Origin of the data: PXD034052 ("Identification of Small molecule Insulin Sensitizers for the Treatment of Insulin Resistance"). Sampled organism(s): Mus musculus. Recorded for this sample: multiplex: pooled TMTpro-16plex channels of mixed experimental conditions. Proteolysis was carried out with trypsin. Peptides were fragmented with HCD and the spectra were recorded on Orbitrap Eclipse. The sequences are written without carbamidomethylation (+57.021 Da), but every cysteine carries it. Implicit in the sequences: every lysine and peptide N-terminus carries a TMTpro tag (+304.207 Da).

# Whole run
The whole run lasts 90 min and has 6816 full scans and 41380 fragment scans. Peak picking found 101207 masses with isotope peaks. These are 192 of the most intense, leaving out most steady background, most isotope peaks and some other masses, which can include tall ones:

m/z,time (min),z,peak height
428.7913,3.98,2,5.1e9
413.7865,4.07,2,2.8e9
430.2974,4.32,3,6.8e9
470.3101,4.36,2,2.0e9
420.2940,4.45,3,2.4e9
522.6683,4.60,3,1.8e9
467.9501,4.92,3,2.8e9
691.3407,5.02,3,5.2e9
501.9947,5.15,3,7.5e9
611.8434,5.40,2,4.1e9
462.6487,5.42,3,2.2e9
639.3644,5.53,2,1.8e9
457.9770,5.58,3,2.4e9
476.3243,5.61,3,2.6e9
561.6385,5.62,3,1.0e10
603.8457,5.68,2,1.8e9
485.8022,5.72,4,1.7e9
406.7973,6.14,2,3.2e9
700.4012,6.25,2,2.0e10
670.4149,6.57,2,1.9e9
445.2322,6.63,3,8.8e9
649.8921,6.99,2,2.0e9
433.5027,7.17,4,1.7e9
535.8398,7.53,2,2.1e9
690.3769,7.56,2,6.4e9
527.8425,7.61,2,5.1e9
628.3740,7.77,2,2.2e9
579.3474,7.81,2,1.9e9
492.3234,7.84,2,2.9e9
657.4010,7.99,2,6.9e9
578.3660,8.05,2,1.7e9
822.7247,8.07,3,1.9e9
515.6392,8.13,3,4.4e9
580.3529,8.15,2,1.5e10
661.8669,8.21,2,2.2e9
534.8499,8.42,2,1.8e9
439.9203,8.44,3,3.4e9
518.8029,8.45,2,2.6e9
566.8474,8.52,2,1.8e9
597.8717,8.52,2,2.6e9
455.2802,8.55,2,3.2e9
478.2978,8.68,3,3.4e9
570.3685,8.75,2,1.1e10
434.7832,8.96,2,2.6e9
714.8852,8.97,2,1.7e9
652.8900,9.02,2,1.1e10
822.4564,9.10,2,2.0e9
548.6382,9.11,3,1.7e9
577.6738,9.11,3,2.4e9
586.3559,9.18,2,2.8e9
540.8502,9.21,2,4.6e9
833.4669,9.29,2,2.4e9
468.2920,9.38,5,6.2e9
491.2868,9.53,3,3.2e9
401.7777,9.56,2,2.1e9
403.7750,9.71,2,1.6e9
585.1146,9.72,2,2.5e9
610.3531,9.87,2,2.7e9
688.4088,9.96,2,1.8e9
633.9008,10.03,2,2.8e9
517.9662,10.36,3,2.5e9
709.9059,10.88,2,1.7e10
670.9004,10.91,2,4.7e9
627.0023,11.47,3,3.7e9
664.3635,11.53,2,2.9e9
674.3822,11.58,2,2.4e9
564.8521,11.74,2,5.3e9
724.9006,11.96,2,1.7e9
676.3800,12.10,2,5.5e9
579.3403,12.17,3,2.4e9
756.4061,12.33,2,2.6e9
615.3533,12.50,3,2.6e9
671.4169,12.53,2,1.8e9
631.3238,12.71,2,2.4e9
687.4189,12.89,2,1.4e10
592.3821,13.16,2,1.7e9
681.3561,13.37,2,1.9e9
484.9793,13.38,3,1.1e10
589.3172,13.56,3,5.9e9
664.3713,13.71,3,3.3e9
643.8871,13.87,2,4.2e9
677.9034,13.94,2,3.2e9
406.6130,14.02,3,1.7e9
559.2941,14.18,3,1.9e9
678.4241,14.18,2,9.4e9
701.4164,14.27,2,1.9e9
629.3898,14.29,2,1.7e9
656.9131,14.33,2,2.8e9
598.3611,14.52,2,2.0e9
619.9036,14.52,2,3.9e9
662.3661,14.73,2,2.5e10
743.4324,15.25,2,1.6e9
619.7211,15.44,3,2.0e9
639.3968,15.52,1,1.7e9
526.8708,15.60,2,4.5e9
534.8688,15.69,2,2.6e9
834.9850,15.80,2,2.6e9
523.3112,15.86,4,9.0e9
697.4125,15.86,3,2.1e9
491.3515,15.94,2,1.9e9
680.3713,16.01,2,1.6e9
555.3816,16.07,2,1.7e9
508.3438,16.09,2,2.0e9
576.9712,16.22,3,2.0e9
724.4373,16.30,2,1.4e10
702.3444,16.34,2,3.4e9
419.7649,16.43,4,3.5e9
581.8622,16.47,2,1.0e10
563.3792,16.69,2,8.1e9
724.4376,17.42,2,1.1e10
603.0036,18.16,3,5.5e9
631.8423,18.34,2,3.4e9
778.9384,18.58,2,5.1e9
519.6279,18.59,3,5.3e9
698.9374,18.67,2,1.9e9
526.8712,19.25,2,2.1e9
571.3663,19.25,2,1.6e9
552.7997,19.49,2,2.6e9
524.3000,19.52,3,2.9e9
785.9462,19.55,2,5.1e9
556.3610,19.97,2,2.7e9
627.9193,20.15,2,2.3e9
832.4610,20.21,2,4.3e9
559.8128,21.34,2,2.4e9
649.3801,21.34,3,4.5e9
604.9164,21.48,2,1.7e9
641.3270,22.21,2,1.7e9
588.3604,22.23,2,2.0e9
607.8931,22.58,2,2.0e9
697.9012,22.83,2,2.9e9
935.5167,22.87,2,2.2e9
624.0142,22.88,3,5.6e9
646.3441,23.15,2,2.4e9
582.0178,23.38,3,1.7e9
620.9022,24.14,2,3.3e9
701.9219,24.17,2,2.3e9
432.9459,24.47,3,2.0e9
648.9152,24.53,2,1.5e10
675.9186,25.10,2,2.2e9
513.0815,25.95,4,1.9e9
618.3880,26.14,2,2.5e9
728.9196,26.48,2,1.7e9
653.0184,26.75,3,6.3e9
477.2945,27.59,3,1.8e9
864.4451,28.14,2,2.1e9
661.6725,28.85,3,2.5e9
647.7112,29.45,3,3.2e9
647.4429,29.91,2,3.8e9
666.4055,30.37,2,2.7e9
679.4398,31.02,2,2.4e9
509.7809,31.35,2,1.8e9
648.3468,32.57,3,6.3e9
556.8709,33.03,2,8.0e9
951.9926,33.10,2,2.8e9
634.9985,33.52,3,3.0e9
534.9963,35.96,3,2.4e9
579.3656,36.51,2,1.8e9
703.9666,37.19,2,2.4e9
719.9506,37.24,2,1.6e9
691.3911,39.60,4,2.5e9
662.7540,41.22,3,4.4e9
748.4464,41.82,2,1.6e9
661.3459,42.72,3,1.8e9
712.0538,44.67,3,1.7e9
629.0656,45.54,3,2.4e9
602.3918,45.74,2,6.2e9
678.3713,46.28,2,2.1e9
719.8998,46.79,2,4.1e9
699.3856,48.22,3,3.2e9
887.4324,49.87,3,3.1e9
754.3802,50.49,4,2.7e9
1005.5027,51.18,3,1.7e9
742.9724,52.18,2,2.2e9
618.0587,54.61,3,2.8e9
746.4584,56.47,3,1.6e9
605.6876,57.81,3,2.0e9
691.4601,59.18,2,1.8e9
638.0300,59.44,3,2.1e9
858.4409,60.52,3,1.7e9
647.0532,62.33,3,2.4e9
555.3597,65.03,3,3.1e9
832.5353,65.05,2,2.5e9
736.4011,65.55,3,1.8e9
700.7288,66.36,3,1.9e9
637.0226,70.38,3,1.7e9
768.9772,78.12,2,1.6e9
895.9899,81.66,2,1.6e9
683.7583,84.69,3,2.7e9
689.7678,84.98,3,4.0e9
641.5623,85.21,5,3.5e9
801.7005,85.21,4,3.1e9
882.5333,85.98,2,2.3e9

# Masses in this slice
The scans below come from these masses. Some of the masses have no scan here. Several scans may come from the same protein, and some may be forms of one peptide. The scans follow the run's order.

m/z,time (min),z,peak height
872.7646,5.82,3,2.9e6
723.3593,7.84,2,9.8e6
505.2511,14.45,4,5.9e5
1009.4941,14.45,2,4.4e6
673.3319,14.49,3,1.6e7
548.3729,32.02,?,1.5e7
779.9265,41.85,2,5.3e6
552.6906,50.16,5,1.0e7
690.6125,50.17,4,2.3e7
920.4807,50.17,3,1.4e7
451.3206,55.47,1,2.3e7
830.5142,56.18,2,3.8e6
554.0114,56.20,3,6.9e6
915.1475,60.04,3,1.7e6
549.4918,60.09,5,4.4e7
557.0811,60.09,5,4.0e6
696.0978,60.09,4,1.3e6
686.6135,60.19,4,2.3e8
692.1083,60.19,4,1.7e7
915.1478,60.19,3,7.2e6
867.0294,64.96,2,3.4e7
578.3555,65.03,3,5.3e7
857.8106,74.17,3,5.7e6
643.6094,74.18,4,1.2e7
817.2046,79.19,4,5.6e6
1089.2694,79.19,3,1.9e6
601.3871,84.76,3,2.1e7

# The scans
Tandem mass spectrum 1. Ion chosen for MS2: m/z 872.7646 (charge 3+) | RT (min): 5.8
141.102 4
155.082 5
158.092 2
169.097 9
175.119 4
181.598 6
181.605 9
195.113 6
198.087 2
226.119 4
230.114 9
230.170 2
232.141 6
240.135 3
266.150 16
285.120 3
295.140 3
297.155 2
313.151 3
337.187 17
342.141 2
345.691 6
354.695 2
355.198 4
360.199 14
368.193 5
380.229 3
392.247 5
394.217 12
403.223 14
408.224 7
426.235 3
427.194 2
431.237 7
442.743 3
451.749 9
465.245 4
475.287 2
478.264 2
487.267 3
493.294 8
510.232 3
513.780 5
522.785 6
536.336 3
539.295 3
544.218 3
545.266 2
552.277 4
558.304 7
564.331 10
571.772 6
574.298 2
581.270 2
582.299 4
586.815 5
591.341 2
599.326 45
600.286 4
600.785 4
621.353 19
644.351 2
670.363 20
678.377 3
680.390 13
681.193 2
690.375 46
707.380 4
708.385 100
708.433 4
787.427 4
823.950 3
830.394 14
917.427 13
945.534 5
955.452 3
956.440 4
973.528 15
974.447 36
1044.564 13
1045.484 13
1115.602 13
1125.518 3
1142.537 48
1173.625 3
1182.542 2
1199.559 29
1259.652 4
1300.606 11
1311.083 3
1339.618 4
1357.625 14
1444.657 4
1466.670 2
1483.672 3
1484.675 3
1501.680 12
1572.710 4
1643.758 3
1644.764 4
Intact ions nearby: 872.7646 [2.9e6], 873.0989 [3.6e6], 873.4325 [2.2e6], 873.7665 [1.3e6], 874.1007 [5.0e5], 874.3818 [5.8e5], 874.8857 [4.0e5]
Rank 1: STAGSPPAAAGSGTGPAGSCAPAAGAGR 99%
From: Glucocorticoid-induced transcript 1 protein (Glcci1, Q8K3I9)
Assignments:
* 708.385 = b5+
* 1142.537 = y13+
* 690.375 = b5-H2O+
* 599.326 = y7+
* 974.447 = y11+
* 1199.559 = y14+
* 670.363 = y8+
* 621.353 = b4+
* 337.187 = internal PPAA
* 266.150 = internal PPA
* 973.528 = b8+
* 360.199 = y4+
* 1357.625 = y16+
* 830.394 = y9+
* 680.390 = a5+
* 917.427 = y10+
* 1044.564 = b9+
* 1045.484 = y12+
* 1115.602 = b10+
* 1501.680 = y18+
* 1300.606 = y15+
* 564.331 = b3+
* 230.114 = internal TAG
* 169.097 = internal PA
* 493.294 = b2+
* 431.237 = y5+
* 408.224 = internal PPAAA
* 232.141 = y2+
* 195.113 = internal PP
* 571.772 = y13++
* 392.247 = b1+
* 945.534 = a8+
* 368.193 = internal PAAAG
* 155.082 = internal GP
* 600.785 = y14++ 13C
* 582.299 = y7-NH3+
* 1572.710 = y19+
* 1644.764 = y20+ 13C
* 465.245 = internal PPAAAG
* 141.102 = internal PA-CO
* 1444.657 = y17+
* 226.119 = internal GPA
* 787.427 = b6-H2O+
* 600.286 = y14++
* 1259.652 = b12+
* 956.440 = y11-H2O+
* 175.119 = y1+
* 1339.618 = y16-H2O+
* 1484.675 = y18-H2O+ 13C
* 1483.672 = y18-H2O+
* 1125.518 = y13-NH3+
* 240.135 = internal PAA
* 536.336 = a3+
* 1643.758 = y20+
* 313.151 = internal AGSP
* 544.218 = internal PAGSCA
* 158.092 = y1-NH3+
* 297.155 = internal PAAG
* 475.287 = b2-H2O+
* 1182.542 = y14-NH3+

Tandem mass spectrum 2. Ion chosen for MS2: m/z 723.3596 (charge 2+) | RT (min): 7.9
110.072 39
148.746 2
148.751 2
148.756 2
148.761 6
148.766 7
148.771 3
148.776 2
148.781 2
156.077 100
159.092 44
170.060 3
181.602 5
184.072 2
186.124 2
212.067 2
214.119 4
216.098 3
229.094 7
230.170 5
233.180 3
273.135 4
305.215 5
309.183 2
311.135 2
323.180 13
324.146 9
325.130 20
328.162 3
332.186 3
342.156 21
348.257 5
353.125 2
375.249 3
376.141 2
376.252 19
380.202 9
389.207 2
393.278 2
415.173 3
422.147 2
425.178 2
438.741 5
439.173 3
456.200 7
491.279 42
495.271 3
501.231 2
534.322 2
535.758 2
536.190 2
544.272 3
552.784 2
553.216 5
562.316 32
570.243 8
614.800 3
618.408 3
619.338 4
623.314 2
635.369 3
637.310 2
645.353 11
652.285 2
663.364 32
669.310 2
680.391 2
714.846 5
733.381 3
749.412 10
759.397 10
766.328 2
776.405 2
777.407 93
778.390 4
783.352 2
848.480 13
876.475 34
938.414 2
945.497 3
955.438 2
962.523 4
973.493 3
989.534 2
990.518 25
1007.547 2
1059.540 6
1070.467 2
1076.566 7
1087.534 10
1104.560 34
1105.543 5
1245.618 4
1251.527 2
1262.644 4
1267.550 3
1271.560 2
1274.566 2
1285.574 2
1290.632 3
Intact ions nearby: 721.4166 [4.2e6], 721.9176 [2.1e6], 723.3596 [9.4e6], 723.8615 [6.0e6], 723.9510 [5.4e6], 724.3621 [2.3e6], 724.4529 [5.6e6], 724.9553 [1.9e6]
Rank 1: ADATNVNNWH 99%
From: Activator of 90 kDa heat shock protein ATPase homolog 1 (Ahsa1, Q8BK64)
Assignments:
* 156.077 = y1+
* 777.407 = b5+
* 159.092 = immonium W
* 491.279 = b2+
* 110.072 = immonium H
* 1104.560 = b8+
* 876.475 = b6+
* 663.364 = b4+
* 562.316 = b3+
* 990.518 = b7+
* 342.156 = y2+
* 376.252 = b1+
* 848.480 = a6+
* 645.353 = b4-H2O+
* 1087.534 = b8-NH3+
* 759.397 = b5-H2O+
* 749.412 = a5+
* 324.146 = y2-H2O+
* 570.243 = y4+
* 1076.566 = a8+
* 456.200 = y3+
* 229.094 = internal NN
* 714.846 = prec-NH3++
* 553.216 = y4-NH3+
* 305.215 = cleaved tag
* 348.257 = a1+
* 214.119 = internal NV
* 1262.644 = a9+
* 962.523 = a7+
* 973.493 = b7-NH3+
* 328.162 = internal NVN
* 415.173 = internal NNW
* 439.173 = y3-NH3+
* 635.369 = a4+
* 216.098 = internal TN
* 1290.632 = b9+
* 534.322 = a3+
* 669.310 = y5+
* 783.352 = y6+
* 938.414 = y8-NH3+
* 1070.467 = y9+
* 766.328 = y6-NH3+
* 186.124 = internal NV-CO
* 955.438 = y8+
* 652.285 = y5-NH3+

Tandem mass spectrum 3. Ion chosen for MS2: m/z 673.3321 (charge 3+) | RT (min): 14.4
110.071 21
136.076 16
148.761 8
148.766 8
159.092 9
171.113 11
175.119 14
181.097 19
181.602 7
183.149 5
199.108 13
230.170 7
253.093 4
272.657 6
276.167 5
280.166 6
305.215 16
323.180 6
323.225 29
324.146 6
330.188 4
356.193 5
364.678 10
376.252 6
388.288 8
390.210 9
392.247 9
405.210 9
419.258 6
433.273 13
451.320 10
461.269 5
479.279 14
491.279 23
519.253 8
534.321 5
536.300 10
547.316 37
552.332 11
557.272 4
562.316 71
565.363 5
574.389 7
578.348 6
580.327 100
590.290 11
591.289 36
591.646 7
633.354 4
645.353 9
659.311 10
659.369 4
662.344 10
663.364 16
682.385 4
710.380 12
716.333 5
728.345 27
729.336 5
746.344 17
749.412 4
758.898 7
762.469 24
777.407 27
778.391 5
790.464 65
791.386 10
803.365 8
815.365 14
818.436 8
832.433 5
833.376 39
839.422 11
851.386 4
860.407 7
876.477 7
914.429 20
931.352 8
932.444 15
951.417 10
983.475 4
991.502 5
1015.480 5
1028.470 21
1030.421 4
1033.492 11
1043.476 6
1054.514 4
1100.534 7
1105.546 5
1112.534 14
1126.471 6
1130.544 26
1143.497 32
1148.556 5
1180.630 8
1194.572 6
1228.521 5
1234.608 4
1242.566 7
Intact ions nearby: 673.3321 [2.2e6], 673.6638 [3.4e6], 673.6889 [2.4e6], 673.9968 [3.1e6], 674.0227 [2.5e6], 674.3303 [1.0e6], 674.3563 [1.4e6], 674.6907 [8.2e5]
Compared with scan 2, this peptide measures about 572.27 Da heavier. The peaks in common include scan 2's b1+, b2+, b3+, b4+, b5+ and b6+. Shifted by that mass: scan 2's y1+ to 728.345 (y5+ here), y2+ to 914.429 (y6+ here), y3+ to 1028.470 (y7+ here).
Rank 1: ADATNVNNWHWTER 99%
From: Activator of 90 kDa heat shock protein ATPase homolog 1 (Ahsa1, Q8BK64)
Assignments:
* 562.316 = b3+
* 591.289 = y4+
* 728.345 = y5+
* 777.407 = b5+
* 491.279 = b2+
* 110.071 = immonium H
* 1028.470 = y7+
* 914.429 = y6+
* 305.215 = cleaved tag
* 663.364 = b4+
* 175.119 = y1+
* 364.678 = y5++
* 405.210 = y3+
* 645.353 = b4-H2O+
* 159.092 = immonium W
* 876.477 = b6+
* 376.252 = b1+
* 534.321 = a3+
* 749.412 = a5+

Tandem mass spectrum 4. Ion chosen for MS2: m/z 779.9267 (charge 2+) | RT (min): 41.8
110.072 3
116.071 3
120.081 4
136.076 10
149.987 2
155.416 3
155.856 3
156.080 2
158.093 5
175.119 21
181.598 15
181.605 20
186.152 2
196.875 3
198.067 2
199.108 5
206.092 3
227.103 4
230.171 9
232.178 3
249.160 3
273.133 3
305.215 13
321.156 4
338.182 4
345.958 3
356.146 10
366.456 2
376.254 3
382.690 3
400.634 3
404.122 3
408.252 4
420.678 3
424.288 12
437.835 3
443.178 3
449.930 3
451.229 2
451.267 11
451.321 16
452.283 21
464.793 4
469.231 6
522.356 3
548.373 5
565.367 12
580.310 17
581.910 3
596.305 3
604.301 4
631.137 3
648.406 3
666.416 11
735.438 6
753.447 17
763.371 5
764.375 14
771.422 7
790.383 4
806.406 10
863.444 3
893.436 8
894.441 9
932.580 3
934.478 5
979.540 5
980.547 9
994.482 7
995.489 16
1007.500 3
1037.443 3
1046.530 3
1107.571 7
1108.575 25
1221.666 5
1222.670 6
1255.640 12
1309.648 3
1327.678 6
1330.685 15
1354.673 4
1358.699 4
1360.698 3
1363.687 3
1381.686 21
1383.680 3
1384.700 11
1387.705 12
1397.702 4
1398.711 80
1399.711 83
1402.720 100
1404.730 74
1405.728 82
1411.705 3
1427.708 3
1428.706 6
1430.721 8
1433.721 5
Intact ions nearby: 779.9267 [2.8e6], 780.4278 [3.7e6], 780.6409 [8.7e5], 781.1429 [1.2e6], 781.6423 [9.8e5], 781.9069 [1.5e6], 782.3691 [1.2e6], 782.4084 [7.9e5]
Rank 1: FLTSPEELYR 99%
From: Activator of 90 kDa heat shock protein ATPase homolog 1 (Ahsa1, Q8BK64)
Assignments:
* 175.119 = y1+
* 452.283 = b1+
* 580.310 = y4+
* 753.447 = b4+
* 305.215 = cleaved tag
* 424.288 = a1+
* 565.367 = b2+
* 666.416 = b3+
* 451.267 = y3+
* 806.406 = y6+
* 356.146 = internal PEE
* 136.076 = immonium Y
* 894.441 = y7+ 13C
* 893.436 = y7+
* 994.482 = y8+
* 1107.571 = y9+
* 735.438 = b4-H2O+
* 1222.670 = b8+ 13C
* 469.231 = internal PEEL
* 158.093 = y1-NH3+
* 979.540 = b6+
* 1221.666 = b8+
* 321.156 = y2-NH3+
* 120.081 = immonium F
* 338.182 = y2+
* 443.178 = internal SPEE
* 648.406 = b3-H2O+

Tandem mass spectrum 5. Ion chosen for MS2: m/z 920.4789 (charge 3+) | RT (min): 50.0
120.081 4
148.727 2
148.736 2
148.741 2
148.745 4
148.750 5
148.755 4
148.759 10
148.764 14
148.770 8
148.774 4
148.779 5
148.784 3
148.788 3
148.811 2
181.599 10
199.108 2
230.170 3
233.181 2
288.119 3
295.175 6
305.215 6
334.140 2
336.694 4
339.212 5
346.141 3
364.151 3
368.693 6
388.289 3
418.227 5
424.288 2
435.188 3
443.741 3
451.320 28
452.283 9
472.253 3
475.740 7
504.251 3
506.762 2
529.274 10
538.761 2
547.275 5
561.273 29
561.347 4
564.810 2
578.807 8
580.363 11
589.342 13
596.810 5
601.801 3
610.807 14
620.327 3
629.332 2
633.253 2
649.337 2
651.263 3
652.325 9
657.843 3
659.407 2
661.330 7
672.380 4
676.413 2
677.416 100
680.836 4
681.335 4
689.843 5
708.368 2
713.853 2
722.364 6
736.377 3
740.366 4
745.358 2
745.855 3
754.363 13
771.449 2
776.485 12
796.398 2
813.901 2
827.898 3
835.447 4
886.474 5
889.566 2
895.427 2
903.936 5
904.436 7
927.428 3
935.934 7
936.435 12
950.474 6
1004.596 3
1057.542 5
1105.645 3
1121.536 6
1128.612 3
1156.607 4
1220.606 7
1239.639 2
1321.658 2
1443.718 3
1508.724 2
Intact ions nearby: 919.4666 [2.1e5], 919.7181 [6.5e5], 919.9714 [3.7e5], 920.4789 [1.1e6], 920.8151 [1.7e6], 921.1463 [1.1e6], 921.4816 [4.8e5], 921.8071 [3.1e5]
Rank 1: FHM(ox)VDGNVTGEFTDLVPEK 99%
From: Activator of 90 kDa heat shock protein ATPase homolog 1 (Ahsa1, Q8BK64)
Assignments:
* 677.416 = y3+
* 561.273 = b7++
* 451.320 = y1+
* 610.807 = b8++
* 754.363 = b11++
* 589.342 = b2+
* 776.485 = y4+
* 936.435 = b14++ 13C
* 580.363 = y2+
* 452.283 = b1+
* 652.325 = b9-H2O++
* 475.740 = b5++
* 661.330 = b9++
* 1220.606 = b8+
* 935.934 = b14++
* 950.474 = b5+
* 1121.536 = b7+
* 368.693 = b3++
* 305.215 = cleaved tag
* 295.175 = b2++
* 339.212 = y3++
* 1057.542 = b7-CH4SO+
* 418.227 = b4++
* 689.843 = b10++
* 886.474 = b5-CH4SO+
* 561.347 = a2+
* 1156.607 = b8-CH4SO+
* 681.335 = b10-NH3++
* 835.447 = b4+
* 120.081 = immonium F
* 672.380 = b3-CH4SO+
* 680.836 = b10-H2O++
* 504.251 = b6++
* 364.151 = internal FTD
* 601.801 = b8-H2O++
* 927.428 = b14-NH3++
* 736.377 = b3+
* 288.119 = internal TGE
* 1004.596 = y6+
* 346.141 = internal FTD-H2O
* 435.188 = internal TGEF
* 1443.718 = b11-CH4SO+
* 1105.645 = y7+
* 827.898 = b12++
* 745.855 = b11-NH3++
* 1321.658 = b9+
* 424.288 = a1+
* 334.140 = internal GEF
* 889.566 = y5+
* 771.449 = b4-CH4SO+
* 659.407 = y3-H2O+
* 745.358 = b11-H2O++

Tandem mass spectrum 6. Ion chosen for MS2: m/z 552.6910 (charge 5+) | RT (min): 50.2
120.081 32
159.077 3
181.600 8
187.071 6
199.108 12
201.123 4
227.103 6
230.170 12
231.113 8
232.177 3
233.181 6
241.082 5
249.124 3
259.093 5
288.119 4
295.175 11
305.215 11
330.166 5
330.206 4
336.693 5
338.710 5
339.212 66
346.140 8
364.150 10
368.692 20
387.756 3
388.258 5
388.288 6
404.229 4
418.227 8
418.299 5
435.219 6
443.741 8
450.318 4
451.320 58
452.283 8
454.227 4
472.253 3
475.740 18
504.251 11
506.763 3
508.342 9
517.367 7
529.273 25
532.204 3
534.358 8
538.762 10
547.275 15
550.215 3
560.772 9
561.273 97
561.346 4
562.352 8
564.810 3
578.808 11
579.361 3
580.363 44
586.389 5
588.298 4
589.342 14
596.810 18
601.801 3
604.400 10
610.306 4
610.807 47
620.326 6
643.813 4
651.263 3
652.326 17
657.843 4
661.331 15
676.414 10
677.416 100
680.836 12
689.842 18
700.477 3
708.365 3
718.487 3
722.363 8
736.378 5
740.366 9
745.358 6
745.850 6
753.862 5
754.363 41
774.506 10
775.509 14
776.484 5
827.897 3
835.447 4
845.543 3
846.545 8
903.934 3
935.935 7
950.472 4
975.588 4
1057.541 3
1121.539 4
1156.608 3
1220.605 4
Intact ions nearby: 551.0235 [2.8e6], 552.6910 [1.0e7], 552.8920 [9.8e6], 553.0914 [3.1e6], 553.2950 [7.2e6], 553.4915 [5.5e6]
The same neutral mass as scan 5, at another charge and at about the same time. Recurring here: scan 5's b11++, b12++, b14++, y1+, y2+, y3+, y3++ and y4+.
Rank 1: FHM(ox)VDGNVTGEFTDLVPEK 99%
From: Activator of 90 kDa heat shock protein ATPase homolog 1 (Ahsa1, Q8BK64)
Assignments:
* 677.416 = y3+
* 561.273 = b7++
* 339.212 = y3++
* 451.320 = y1+
* 610.807 = b8++
* 580.363 = y2+
* 754.363 = b11++
* 120.081 = immonium F
* 368.692 = b3++
* 689.842 = b10++
* 475.740 = b5++
* 652.326 = b9-H2O++
* 661.331 = b9++
* 589.342 = b2+
* 199.108 = internal PE-CO
* 680.836 = b10-H2O++
* 305.215 = cleaved tag
* 504.251 = b6++
* 295.175 = b2++
* 364.150 = internal FTD
* 418.227 = b4++
* 452.283 = b1+
* 231.113 = internal FT-H2O
* 346.140 = internal FTD-H2O
* 562.352 = y2-H2O+
* 935.935 = b14++
* 227.103 = internal PE
* 745.358 = b11-H2O++
* 745.850 = b11-NH3++
* 187.071 = internal GE
* 736.378 = b3+
* 776.484 = y4+
* 330.166 = internal TDL
* 561.346 = a2+
* 835.447 = b4+
* 1220.605 = b8+
* 288.119 = internal TGE
* 1121.539 = b7+
* 950.472 = b5+
* 330.206 = y3-H2O++
* 201.123 = internal VT
* 601.801 = b8-H2O++
* 249.124 = internal FT
* 1057.541 = b7-CH4SO+
* 1156.608 = b8-CH4SO+
* 827.897 = b12++
* 159.077 = internal TG

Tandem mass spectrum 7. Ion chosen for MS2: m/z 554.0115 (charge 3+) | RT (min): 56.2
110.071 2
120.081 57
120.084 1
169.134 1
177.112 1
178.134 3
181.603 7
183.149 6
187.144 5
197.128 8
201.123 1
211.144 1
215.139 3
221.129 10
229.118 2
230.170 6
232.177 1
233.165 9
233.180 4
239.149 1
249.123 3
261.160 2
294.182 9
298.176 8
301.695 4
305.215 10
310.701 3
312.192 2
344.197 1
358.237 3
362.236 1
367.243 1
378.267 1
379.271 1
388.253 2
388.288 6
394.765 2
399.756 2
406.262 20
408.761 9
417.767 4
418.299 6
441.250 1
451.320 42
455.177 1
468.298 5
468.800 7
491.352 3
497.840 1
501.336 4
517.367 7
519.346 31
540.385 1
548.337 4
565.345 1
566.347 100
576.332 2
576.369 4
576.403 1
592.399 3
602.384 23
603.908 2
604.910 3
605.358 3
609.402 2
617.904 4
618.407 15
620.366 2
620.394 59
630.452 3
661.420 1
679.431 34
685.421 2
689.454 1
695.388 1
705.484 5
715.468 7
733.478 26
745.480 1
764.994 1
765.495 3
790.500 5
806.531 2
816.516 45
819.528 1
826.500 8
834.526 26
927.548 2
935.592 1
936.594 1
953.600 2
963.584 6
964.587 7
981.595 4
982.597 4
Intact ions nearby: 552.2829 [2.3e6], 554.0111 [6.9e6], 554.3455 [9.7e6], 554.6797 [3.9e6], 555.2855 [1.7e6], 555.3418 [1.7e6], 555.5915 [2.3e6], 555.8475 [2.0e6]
Rank 1: TITLTFIDK 99%
From: Activator of 90 kDa heat shock protein ATPase homolog 1 (Ahsa1, Q8BK64)
Assignments:
* 566.347 = y2+
* 620.394 = b3+
* 120.081 = immonium F
* 816.516 = b5-H2O+
* 451.320 = y1+
* 679.431 = y3+
* 519.346 = b2+
* 733.478 = b4+
* 834.526 = b5+
* 602.384 = b3-H2O+
* 406.262 = b1+
* 221.129 = internal TF-CO
* 305.215 = cleaved tag
* 233.165 = internal FI-CO
* 826.500 = y4+
* 197.128 = internal IT-H2O
* 715.468 = b4-H2O+
* 964.587 = b6-H2O+ 13C
* 963.584 = b6-H2O+
* 187.144 = internal IT-CO
* 705.484 = a4+
* 982.597 = b6+ 13C
* 501.336 = b2-H2O+
* 981.595 = b6+
* 548.337 = prec-NH3+++
* 249.123 = internal TF
* 491.352 = a2+
* 592.399 = a3+
* 215.139 = internal IT
* 927.548 = y5+
* 953.600 = a6+
* 261.160 = internal FI
* 806.531 = a5+
* 229.118 = internal ID
* 201.123 = internal ID-CO
* 378.267 = a1+
* 661.420 = y3-H2O+

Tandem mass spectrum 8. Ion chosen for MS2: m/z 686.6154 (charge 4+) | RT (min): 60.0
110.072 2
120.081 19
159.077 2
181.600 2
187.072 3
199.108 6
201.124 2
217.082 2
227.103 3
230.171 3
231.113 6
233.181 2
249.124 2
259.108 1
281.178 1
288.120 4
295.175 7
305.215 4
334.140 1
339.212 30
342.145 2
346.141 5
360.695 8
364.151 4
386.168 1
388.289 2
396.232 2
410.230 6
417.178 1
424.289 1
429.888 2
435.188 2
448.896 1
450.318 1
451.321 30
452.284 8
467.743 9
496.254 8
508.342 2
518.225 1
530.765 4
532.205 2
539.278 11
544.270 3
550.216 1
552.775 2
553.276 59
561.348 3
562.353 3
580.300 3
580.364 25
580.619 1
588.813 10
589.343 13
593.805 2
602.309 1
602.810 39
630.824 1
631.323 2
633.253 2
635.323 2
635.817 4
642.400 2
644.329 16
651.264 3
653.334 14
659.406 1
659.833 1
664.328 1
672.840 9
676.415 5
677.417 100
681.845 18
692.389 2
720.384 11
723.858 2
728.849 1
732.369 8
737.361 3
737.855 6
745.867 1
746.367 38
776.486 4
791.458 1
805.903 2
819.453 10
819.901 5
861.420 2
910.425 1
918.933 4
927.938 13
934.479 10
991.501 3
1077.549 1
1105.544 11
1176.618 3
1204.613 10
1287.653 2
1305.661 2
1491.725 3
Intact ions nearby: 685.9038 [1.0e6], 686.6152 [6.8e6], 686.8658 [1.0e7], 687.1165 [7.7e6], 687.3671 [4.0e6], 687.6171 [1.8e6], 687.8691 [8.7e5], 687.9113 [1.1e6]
Compared with scan 5, the neutral mass is about 15.98 Da lighter. The peaks in common include scan 5's b1+, b2+, b2++, y1+, y2+, y3+, y3++ and y4+. Shifted by that mass, divided by the ion's charge: that scan's b3+ to 720.384, b3++ to 360.695, b4+ to 819.453, b4++ to 410.230, b5+ to 934.479.
Rank 1: FHMVDGNVTGEFTDLVPEK 99%
From: Activator of 90 kDa heat shock protein ATPase homolog 1 (Ahsa1, Q8BK64)
Assignments:
* 677.417 = y3+
* 553.276 = b7++
* 602.810 = b8++
* 746.367 = b11++
* 339.212 = y3++
* 451.321 = y1+
* 580.364 = y2+
* 120.081 = immonium F
* 681.845 = b10++
* 644.329 = b9-H2O++
* 653.334 = b9++
* 589.343 = b2+
* 927.938 = b14++
* 1105.544 = b7+
* 720.384 = b3+
* 1204.613 = b8+
* 819.453 = b4+
* 934.479 = b5+
* 672.840 = b10-H2O++
* 467.743 = b5++
* 496.254 = b6++
* 360.695 = b3++
* 452.284 = b1+
* 295.175 = b2++
* 737.855 = b11-NH3++
* 199.108 = internal PE-CO
* 231.113 = internal FT-H2O
* 410.230 = b4++
* 346.141 = internal FTD-H2O
* 819.901 = b12++
* 364.151 = internal FTD
* 918.933 = b14-H2O++
* 776.486 = y4+
* 305.215 = cleaved tag
* 288.120 = internal TGE
* 187.072 = internal GE
* 227.103 = internal PE
* 737.361 = b11-H2O++
* 562.353 = y2-H2O+
* 991.501 = b6+
* 544.270 = b7-H2O++
* 1176.618 = a8+
* 1491.725 = b11+
* 561.348 = a2+
* 249.124 = internal FT
* 593.805 = b8-H2O++
* 861.420 = b13-H2O++
* 159.077 = internal TG
* 692.389 = a3+
* 201.124 = internal VT
* 435.188 = internal TGEF
* 1305.661 = b9+
* 1287.653 = b9-H2O+
* 217.082 = internal TD
* 110.072 = immonium H
* 386.168 = internal VDGN
* 424.289 = a1+
* 334.140 = internal GEF
* 1077.549 = a7+
* 791.458 = a4+
* 659.406 = y3-H2O+

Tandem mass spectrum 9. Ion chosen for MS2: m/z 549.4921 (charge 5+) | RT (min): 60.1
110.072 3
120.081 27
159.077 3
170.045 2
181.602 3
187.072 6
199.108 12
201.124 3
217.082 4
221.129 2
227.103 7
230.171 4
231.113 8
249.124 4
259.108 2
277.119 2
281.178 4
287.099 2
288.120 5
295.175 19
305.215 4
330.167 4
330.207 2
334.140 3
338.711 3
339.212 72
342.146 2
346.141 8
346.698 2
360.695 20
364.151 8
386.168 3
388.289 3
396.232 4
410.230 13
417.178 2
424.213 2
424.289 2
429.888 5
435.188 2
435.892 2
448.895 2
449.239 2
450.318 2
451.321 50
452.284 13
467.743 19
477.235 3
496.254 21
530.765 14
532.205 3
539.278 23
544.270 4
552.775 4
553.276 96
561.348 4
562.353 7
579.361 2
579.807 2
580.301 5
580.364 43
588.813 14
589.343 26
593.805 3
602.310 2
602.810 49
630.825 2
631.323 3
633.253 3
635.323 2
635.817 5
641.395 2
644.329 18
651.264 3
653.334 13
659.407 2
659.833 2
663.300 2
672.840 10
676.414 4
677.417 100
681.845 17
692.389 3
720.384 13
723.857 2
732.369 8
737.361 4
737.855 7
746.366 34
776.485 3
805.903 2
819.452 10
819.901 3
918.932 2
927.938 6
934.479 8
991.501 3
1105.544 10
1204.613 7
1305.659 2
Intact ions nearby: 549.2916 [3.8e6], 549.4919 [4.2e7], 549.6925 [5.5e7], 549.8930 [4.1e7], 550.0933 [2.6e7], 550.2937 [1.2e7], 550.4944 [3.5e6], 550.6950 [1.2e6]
Same neutral mass as scan 8, at another charge and at about the same time. The peaks in common include that scan's b11++, b12++, b14++, y1+, y2+, y3+, y3++ and y4+.
Rank 1: FHMVDGNVTGEFTDLVPEK 99%
From: Activator of 90 kDa heat shock protein ATPase homolog 1 (Ahsa1, Q8BK64)
Assignments:
* 677.417 = y3+
* 553.276 = b7++
* 339.212 = y3++
* 451.321 = y1+
* 602.810 = b8++
* 580.364 = y2+
* 746.366 = b11++
* 120.081 = immonium F
* 589.343 = b2+
* 496.254 = b6++
* 360.695 = b3++
* 295.175 = b2++
* 467.743 = b5++
* 644.329 = b9-H2O++
* 681.845 = b10++
* 410.230 = b4++
* 452.284 = b1+
* 720.384 = b3+
* 653.334 = b9++
* 199.108 = internal PE-CO
* 819.452 = b4+
* 1105.544 = b7+
* 672.840 = b10-H2O++
* 934.479 = b5+
* 364.151 = internal FTD
* 346.141 = internal FTD-H2O
* 231.113 = internal FT-H2O
* 1204.613 = b8+
* 562.353 = y2-H2O+
* 737.855 = b11-NH3++
* 227.103 = internal PE
* 187.072 = internal GE
* 927.938 = b14++
* 288.120 = internal TGE
* 544.270 = b7-H2O++
* 330.167 = internal TDL
* 561.348 = a2+
* 305.215 = cleaved tag
* 249.124 = internal FT
* 737.361 = b11-H2O++
* 217.082 = internal TD
* 776.485 = y4+
* 991.501 = b6+
* 110.072 = immonium H
* 159.077 = internal TG
* 593.805 = b8-H2O++
* 201.124 = internal VT
* 477.235 = internal FTDL
* 819.901 = b12++
* 692.389 = a3+
* 334.140 = internal GEF
* 386.168 = internal VDGN
* 435.188 = internal TGEF
* 918.932 = b14-H2O++
* 330.207 = y3-H2O++
* 659.407 = y3-H2O+
* 424.289 = a1+
* 277.119 = internal EF
* 259.108 = internal EF-H2O
* 287.099 = internal DGN
* 221.129 = internal FT-CO
* 1305.659 = b9+

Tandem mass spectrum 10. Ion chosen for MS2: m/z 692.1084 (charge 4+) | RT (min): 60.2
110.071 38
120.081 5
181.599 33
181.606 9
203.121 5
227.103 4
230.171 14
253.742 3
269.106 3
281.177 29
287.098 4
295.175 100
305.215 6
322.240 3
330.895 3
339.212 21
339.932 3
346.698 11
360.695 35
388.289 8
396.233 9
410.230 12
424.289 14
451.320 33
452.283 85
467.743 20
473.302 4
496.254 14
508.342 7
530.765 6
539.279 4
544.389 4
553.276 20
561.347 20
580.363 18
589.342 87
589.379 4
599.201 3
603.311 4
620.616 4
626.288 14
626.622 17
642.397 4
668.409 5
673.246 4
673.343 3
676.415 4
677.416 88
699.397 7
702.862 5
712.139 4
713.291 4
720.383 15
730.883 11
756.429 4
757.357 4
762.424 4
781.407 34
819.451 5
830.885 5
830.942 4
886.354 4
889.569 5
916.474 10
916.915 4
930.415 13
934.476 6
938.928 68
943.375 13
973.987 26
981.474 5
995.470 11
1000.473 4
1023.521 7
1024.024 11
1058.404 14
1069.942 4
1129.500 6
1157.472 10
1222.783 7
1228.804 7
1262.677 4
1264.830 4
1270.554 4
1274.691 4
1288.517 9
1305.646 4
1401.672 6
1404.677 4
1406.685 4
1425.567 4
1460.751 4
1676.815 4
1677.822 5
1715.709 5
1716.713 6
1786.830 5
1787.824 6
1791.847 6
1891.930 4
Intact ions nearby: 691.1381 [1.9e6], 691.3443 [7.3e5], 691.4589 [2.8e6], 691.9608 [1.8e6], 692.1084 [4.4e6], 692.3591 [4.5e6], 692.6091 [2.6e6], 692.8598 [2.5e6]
Compared with scan 8, this peptide measures about 21.97 Da heavier. Shared peaks include that scan's b5+, b5++, b6++, b7++, y1+, y2+, y3+ and y3++. Shifted by that mass, divided by the ion's charge: scan 8's b11++ to 757.357, b12++ to 830.885, b14++ to 938.928.
Rank 1: FHMVDGNVTGEFTDLVPEK with a sodium ion in place of a proton (+21.982 Da) (unlocalised) 90%
From: Activator of 90 kDa heat shock protein ATPase homolog 1 (Ahsa1, Q8BK64)
Assignments:
* 295.175 = b2++
* 677.416 = y3+
* 589.342 = b2+
* 452.283 = b1+
* 938.928 = b14++
* 110.071 = immonium H
* 360.695 = b3++
* 781.407 = y11++
* 451.320 = y1+
* 973.987 = y15++
* 339.212 = y3++
* 561.347 = a2+
* 553.276 = b7++
* 467.743 = b5++
* 580.363 = y2+
* 720.383 = b3+
* 496.254 = b6++
* 424.289 = a1+
* 930.415 = b14-NH3++
* 410.230 = b4++
* 995.470 = b15++
* 1024.024 = y16++ 13C
* 730.883 = y10++
* 916.474 = y14++
* 1023.521 = y16++
* 305.215 = cleaved tag
* 934.476 = b5+
* 120.081 = immonium F
* 830.885 = b12++
* 819.451 = b4+
* 889.569 = y5+
* 1460.751 = y10+
* 757.357 = b11++
* 227.103 = internal PE
* 830.942 = y12++
* 287.098 = internal DGN
* 269.106 = internal HM

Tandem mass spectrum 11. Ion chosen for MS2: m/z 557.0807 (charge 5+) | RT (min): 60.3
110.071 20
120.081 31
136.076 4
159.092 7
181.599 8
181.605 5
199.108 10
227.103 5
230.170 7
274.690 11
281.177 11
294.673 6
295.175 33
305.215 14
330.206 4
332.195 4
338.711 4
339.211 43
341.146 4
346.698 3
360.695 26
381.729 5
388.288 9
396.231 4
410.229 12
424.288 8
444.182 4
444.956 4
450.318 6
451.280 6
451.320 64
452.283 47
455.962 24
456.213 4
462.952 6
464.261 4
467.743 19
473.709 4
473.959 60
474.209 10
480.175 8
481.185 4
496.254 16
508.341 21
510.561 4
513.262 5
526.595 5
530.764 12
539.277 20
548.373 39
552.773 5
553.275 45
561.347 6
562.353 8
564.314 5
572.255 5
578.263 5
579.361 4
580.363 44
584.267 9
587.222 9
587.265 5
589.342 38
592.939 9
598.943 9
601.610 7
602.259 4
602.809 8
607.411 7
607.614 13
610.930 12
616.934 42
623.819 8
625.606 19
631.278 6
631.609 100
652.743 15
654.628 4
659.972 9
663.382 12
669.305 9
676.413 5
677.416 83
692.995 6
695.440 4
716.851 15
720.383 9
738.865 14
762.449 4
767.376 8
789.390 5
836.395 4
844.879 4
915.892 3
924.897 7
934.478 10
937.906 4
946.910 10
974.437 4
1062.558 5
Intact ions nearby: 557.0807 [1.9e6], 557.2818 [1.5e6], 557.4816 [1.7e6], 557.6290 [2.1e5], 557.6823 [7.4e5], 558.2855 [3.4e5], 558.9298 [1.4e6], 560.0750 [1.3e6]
Relative to scan 8, the neutral mass is about 37.93 Da heavier. The peaks in common include scan 8's b5++, b6++, b7++, b8++, y1+, y2+, y3+ and y3++. Moved by the same mass, divided by the ion's charge: that scan's b14++ to 946.910.
Rank 1: FHMVDGNVTGEFTDLVPEK with a calcium ion in place of two protons (+37.947 Da); the site is not settled 90%
From: Activator of 90 kDa heat shock protein ATPase homolog 1 (Ahsa1, Q8BK64)
Assignments:
* 677.416 = y3+
* 451.320 = y1+
* 452.283 = b1+
* 553.275 = b7++
* 580.363 = y2+
* 339.211 = y3++
* 589.342 = b2+
* 295.175 = b2++
* 120.081 = immonium F
* 360.695 = b3++
* 110.071 = immonium H
* 467.743 = b5++
* 496.254 = b6++
* 738.865 = y10++
* 305.215 = cleaved tag
* 410.229 = b4++
* 199.108 = internal PE-CO
* 946.910 = b14++
* 934.478 = b5+
* 720.383 = b3+
* 424.288 = a1+
* 602.809 = b8++
* 562.353 = y2-H2O+
* 561.347 = a2+
* 789.390 = y11++
* 227.103 = internal PE
* 330.206 = y3-H2O++
* 937.906 = b14-H2O++

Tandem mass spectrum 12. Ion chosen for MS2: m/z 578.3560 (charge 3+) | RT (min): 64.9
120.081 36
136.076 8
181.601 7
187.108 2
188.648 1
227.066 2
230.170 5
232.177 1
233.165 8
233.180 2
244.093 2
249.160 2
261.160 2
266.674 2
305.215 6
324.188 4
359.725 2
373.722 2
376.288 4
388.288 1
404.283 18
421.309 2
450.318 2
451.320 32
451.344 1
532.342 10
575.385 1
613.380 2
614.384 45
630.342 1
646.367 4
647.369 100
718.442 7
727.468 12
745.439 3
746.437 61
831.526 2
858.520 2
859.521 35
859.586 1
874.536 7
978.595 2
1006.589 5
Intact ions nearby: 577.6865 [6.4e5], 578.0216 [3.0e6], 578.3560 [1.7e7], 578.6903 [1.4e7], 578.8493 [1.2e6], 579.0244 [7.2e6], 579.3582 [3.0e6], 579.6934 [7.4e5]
Rank 1: VQDVLFLYK 99%
From: Protein FAM234A (Fam234a, Q8C0Z1)
Assignments:
* 647.369 = b3+
* 746.437 = b4+
* 614.384 = y2+
* 120.081 = immonium F
* 859.521 = b5+
* 451.320 = y1+
* 404.283 = b1+
* 727.468 = y3+
* 532.342 = b2+
* 233.165 = internal LF-CO
* 136.076 = immonium Y
* 718.442 = a4+
* 874.536 = y4+
* 305.215 = cleaved tag
* 1006.589 = b6+
* 376.288 = a1+
* 831.526 = a5+
* 978.595 = a6+
* 261.160 = internal LF
* 244.093 = internal QD
* 630.342 = b3-NH3+

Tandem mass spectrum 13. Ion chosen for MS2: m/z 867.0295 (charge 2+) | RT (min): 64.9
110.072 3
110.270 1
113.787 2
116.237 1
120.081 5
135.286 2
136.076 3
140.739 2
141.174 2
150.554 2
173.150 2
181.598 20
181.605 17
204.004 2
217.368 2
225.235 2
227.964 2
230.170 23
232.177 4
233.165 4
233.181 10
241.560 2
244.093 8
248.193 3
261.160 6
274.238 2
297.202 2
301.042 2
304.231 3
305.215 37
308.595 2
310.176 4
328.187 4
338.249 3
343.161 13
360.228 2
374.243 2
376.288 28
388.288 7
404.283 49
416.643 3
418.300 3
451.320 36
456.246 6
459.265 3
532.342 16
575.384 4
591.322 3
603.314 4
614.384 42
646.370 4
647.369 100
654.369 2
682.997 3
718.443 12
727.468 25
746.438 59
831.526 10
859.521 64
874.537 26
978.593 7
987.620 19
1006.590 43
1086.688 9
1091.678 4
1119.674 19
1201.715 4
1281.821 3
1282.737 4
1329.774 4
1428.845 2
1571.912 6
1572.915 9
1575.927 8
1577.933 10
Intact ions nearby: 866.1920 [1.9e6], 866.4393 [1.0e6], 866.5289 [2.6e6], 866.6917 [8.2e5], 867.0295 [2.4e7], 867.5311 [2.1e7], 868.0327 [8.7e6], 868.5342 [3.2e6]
Same neutral mass as scan 12, at another charge and at about the same time. Recurring here: scan 12's b3+, b4+, b5+, b6+, y1+, y2+, y3+ and y4+.
Rank 1: VQDVLFLYK 99%
From: Protein FAM234A (Fam234a, Q8C0Z1)
Assignments:
* 647.369 = b3+
* 859.521 = b5+
* 746.438 = b4+
* 404.283 = b1+
* 1006.590 = b6+
* 614.384 = y2+
* 305.215 = cleaved tag
* 451.320 = y1+
* 376.288 = a1+
* 874.537 = y4+
* 727.468 = y3+
* 1119.674 = b7+
* 987.620 = y5+
* 532.342 = b2+
* 343.161 = internal QDV
* 718.443 = a4+
* 831.526 = a5+
* 1086.688 = y6+
* 244.093 = internal QD
* 978.593 = a6+
* 261.160 = internal LF
* 456.246 = internal QDVL
* 120.081 = immonium F
* 1201.715 = y7+
* 1091.678 = a7+
* 233.165 = internal LF-CO
* 1282.737 = b8+
* 1329.774 = y8+
* 328.187 = internal DVL
* 136.076 = immonium Y
* 374.243 = internal LFL
* 360.228 = internal VLF

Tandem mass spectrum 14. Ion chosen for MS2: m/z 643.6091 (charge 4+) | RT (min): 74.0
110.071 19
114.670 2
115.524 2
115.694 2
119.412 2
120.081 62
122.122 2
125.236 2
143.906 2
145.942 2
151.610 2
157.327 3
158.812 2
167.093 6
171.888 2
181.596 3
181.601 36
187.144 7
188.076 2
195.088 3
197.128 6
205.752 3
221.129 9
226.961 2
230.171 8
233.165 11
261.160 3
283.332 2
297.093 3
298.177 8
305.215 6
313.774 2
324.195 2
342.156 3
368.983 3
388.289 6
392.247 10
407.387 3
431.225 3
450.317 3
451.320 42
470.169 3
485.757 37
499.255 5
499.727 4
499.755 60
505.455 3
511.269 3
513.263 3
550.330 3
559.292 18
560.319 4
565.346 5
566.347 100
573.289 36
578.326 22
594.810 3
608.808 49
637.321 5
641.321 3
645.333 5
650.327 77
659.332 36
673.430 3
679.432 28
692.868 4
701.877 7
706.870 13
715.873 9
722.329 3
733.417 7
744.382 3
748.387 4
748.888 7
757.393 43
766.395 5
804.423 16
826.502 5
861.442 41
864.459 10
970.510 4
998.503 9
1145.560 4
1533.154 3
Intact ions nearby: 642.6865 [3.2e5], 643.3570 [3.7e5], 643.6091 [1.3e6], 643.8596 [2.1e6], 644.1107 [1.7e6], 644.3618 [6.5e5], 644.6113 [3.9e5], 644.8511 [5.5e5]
Compared with scan 7, this peptide measures about 911.39 Da heavier. Shared peaks include that scan's y1+, y2+, y3+ and y4+.
Rank 1: SWPEGHFATITLTFIDK 99%
From: Activator of 90 kDa heat shock protein ATPase homolog 1 (Ahsa1, Q8BK64)
Assignments:
* 566.347 = y2+
* 650.327 = b9-H2O++
* 120.081 = immonium F
* 499.755 = b6++
* 608.808 = b8++
* 757.393 = b11-H2O++
* 451.320 = y1+
* 861.442 = b5+
* 573.289 = b7++
* 659.332 = b9++
* 679.432 = y3+
* 578.326 = b2+
* 110.071 = immonium H
* 804.423 = b4+
* 706.870 = b10-H2O++
* 233.165 = internal FI-CO
* 864.459 = b13-H2O++
* 392.247 = b1+
* 998.503 = b6+
* 715.873 = b10++
* 305.215 = cleaved tag
* 167.093 = internal GH-CO
* 766.395 = b11++
* 826.502 = y4+
* 970.510 = a6+
* 560.319 = b2-H2O+
* 550.330 = a2+
* 195.088 = internal GH
* 261.160 = internal FI
* 342.156 = internal GHF

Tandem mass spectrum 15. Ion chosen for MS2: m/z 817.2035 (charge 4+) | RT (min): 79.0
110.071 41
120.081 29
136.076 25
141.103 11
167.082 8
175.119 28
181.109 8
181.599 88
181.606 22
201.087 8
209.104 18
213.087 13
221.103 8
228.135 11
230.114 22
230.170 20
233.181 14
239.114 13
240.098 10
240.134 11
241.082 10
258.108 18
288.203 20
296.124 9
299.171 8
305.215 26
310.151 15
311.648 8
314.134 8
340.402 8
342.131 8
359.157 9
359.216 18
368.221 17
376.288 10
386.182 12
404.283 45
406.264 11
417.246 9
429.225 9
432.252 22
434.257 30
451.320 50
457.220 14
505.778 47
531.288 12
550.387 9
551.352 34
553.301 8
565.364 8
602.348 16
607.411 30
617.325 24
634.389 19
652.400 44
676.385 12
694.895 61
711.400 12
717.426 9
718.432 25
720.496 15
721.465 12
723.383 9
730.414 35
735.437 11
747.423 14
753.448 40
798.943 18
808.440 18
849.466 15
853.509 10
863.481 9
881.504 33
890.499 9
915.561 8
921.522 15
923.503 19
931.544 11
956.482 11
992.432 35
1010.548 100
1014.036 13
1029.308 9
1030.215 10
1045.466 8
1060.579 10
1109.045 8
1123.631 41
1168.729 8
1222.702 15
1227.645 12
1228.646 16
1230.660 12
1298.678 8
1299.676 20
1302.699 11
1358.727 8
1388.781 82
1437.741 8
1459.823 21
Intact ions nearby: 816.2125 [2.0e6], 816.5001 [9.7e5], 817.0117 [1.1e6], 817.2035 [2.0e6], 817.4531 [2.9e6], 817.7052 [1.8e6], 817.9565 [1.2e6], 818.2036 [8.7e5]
Rank 1: VFTTQELVQAFTHAPAALEADRGGK 99%
From: Activator of 90 kDa heat shock protein ATPase homolog 1 (Ahsa1, Q8BK64)
Assignments:
* 1010.548 = b6+
* 1388.781 = y11+
* 694.895 = y11++
* 451.320 = y1+
* 404.283 = b1+
* 652.400 = b3+
* 1123.631 = b7+
* 110.071 = immonium H
* 753.448 = b4+
* 730.414 = y12++
* 551.352 = b2+
* 881.504 = b5+
* 120.081 = immonium F
* 305.215 = cleaved tag
* 230.114 = internal TQ
* 1459.823 = y12+
* 634.389 = b3-H2O+
* 798.943 = y13++
* 209.104 = internal HA
* 258.108 = internal QE
* 310.151 = internal THA
* 1222.702 = b8+
* 849.466 = y14++
* 457.220 = internal AFTH
* 239.114 = internal TH
* 1014.036 = y17-NH3++
* 721.465 = y4+
* 386.182 = internal FTH
* 228.135 = internal VQ
* 240.134 = internal APA
* 735.437 = b4-H2O+
* 376.288 = a1+
* 240.098 = internal QE-H2O
* 853.509 = a5+
* 890.499 = y6-NH3+
* 359.157 = internal TQE
* 221.103 = internal TH-H2O
* 201.087 = internal EA
* 181.109 = internal HA-CO
* 553.301 = internal PAALEA
* 299.171 = internal VQA
* 565.364 = y3+

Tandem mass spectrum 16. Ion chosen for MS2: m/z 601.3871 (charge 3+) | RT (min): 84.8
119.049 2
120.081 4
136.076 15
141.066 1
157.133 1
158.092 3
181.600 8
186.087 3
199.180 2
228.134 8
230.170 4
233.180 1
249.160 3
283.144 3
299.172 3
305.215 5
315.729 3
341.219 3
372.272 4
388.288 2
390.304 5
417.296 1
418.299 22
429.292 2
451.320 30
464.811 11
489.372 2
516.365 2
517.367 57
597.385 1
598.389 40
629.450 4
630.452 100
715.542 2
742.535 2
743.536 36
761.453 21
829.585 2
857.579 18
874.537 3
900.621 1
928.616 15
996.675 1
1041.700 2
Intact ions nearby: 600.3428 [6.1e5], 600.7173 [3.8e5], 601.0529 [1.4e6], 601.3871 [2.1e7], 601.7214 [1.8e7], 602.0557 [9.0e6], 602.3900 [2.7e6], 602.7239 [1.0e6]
Rank 1: LVLINALYFK 99%
From: Leukocyte elastase inhibitor (Serpinb9, O08797)
Assignments:
* 630.452 = b3+
* 517.367 = b2+
* 598.389 = y2+
* 743.536 = b4+
* 451.320 = y1+
* 418.299 = b1+
* 761.453 = y3+
* 857.579 = b5+
* 928.616 = b6+
* 136.076 = immonium Y
* 228.134 = internal IN
* 305.215 = cleaved tag
* 390.304 = a1+
* 120.081 = immonium F
* 158.092 = internal NA-CO
* 874.537 = y4+
* 299.172 = internal INA
* 341.219 = internal LIN
* 186.087 = internal NA
* 489.372 = a2+
* 1041.700 = b7+
* 829.585 = a5+
* 715.542 = a4+
* 900.621 = a6+

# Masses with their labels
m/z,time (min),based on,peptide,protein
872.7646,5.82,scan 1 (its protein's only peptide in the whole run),STAGSPPAAAGSGTGPAGSCAPAAGAGR,Glcci1 (rests on one peptide)
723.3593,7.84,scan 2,ADATNVNNWH,Ahsa1
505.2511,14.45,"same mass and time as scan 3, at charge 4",ADATNVNNWHWTER,Ahsa1
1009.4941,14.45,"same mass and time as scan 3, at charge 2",ADATNVNNWHWTER,Ahsa1
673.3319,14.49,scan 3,ADATNVNNWHWTER,Ahsa1
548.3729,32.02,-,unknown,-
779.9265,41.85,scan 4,FLTSPEELYR,Ahsa1
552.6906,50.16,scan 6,FHM(ox)VDGNVTGEFTDLVPEK,Ahsa1
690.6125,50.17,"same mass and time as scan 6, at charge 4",FHM(ox)VDGNVTGEFTDLVPEK,Ahsa1
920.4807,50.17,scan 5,FHM(ox)VDGNVTGEFTDLVPEK,Ahsa1
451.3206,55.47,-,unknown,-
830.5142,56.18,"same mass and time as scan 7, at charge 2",TITLTFIDK,Ahsa1
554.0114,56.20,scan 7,TITLTFIDK,Ahsa1
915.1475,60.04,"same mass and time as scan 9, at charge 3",FHMVDGNVTGEFTDLVPEK,Ahsa1
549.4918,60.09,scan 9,FHMVDGNVTGEFTDLVPEK,Ahsa1
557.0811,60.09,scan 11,"FHMVDGNVTGEFTDLVPEK, carrying a calcium ion in place of two protons (+37.947 Da) at an undetermined site",Ahsa1
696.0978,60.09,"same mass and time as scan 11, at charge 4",FHMVDGNVTGEFTDLVPEK with a calcium ion in place of two protons (+37.947 Da) (unlocalised),Ahsa1
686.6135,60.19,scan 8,FHMVDGNVTGEFTDLVPEK,Ahsa1
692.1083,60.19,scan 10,"FHMVDGNVTGEFTDLVPEK and a sodium ion in place of a proton (+21.982 Da), position not fixed by the fragments",Ahsa1
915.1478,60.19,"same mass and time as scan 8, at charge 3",FHMVDGNVTGEFTDLVPEK,Ahsa1
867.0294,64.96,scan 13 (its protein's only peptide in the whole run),VQDVLFLYK,Fam234a (rests on one peptide)
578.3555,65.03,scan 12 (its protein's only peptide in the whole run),VQDVLFLYK,Fam234a (rests on one peptide)
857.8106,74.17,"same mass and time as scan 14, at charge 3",SWPEGHFATITLTFIDK,Ahsa1
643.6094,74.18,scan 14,SWPEGHFATITLTFIDK,Ahsa1
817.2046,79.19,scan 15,VFTTQELVQAFTHAPAALEADRGGK,Ahsa1
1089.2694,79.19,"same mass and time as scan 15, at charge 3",VFTTQELVQAFTHAPAALEADRGGK,Ahsa1
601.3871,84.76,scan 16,LVLINALYFK,Serpinb9

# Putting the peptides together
- Scans 2, 3, 4, 5, 6, 7, 8, 9, 10, 11, 14 and 15: 7 peptides of Activator of 90 kDa heat shock protein ATPase homolog 1 (Ahsa1, Q8BK64). These scans cover residues 17-30, 215-268 and 278-294 of its 338 residues.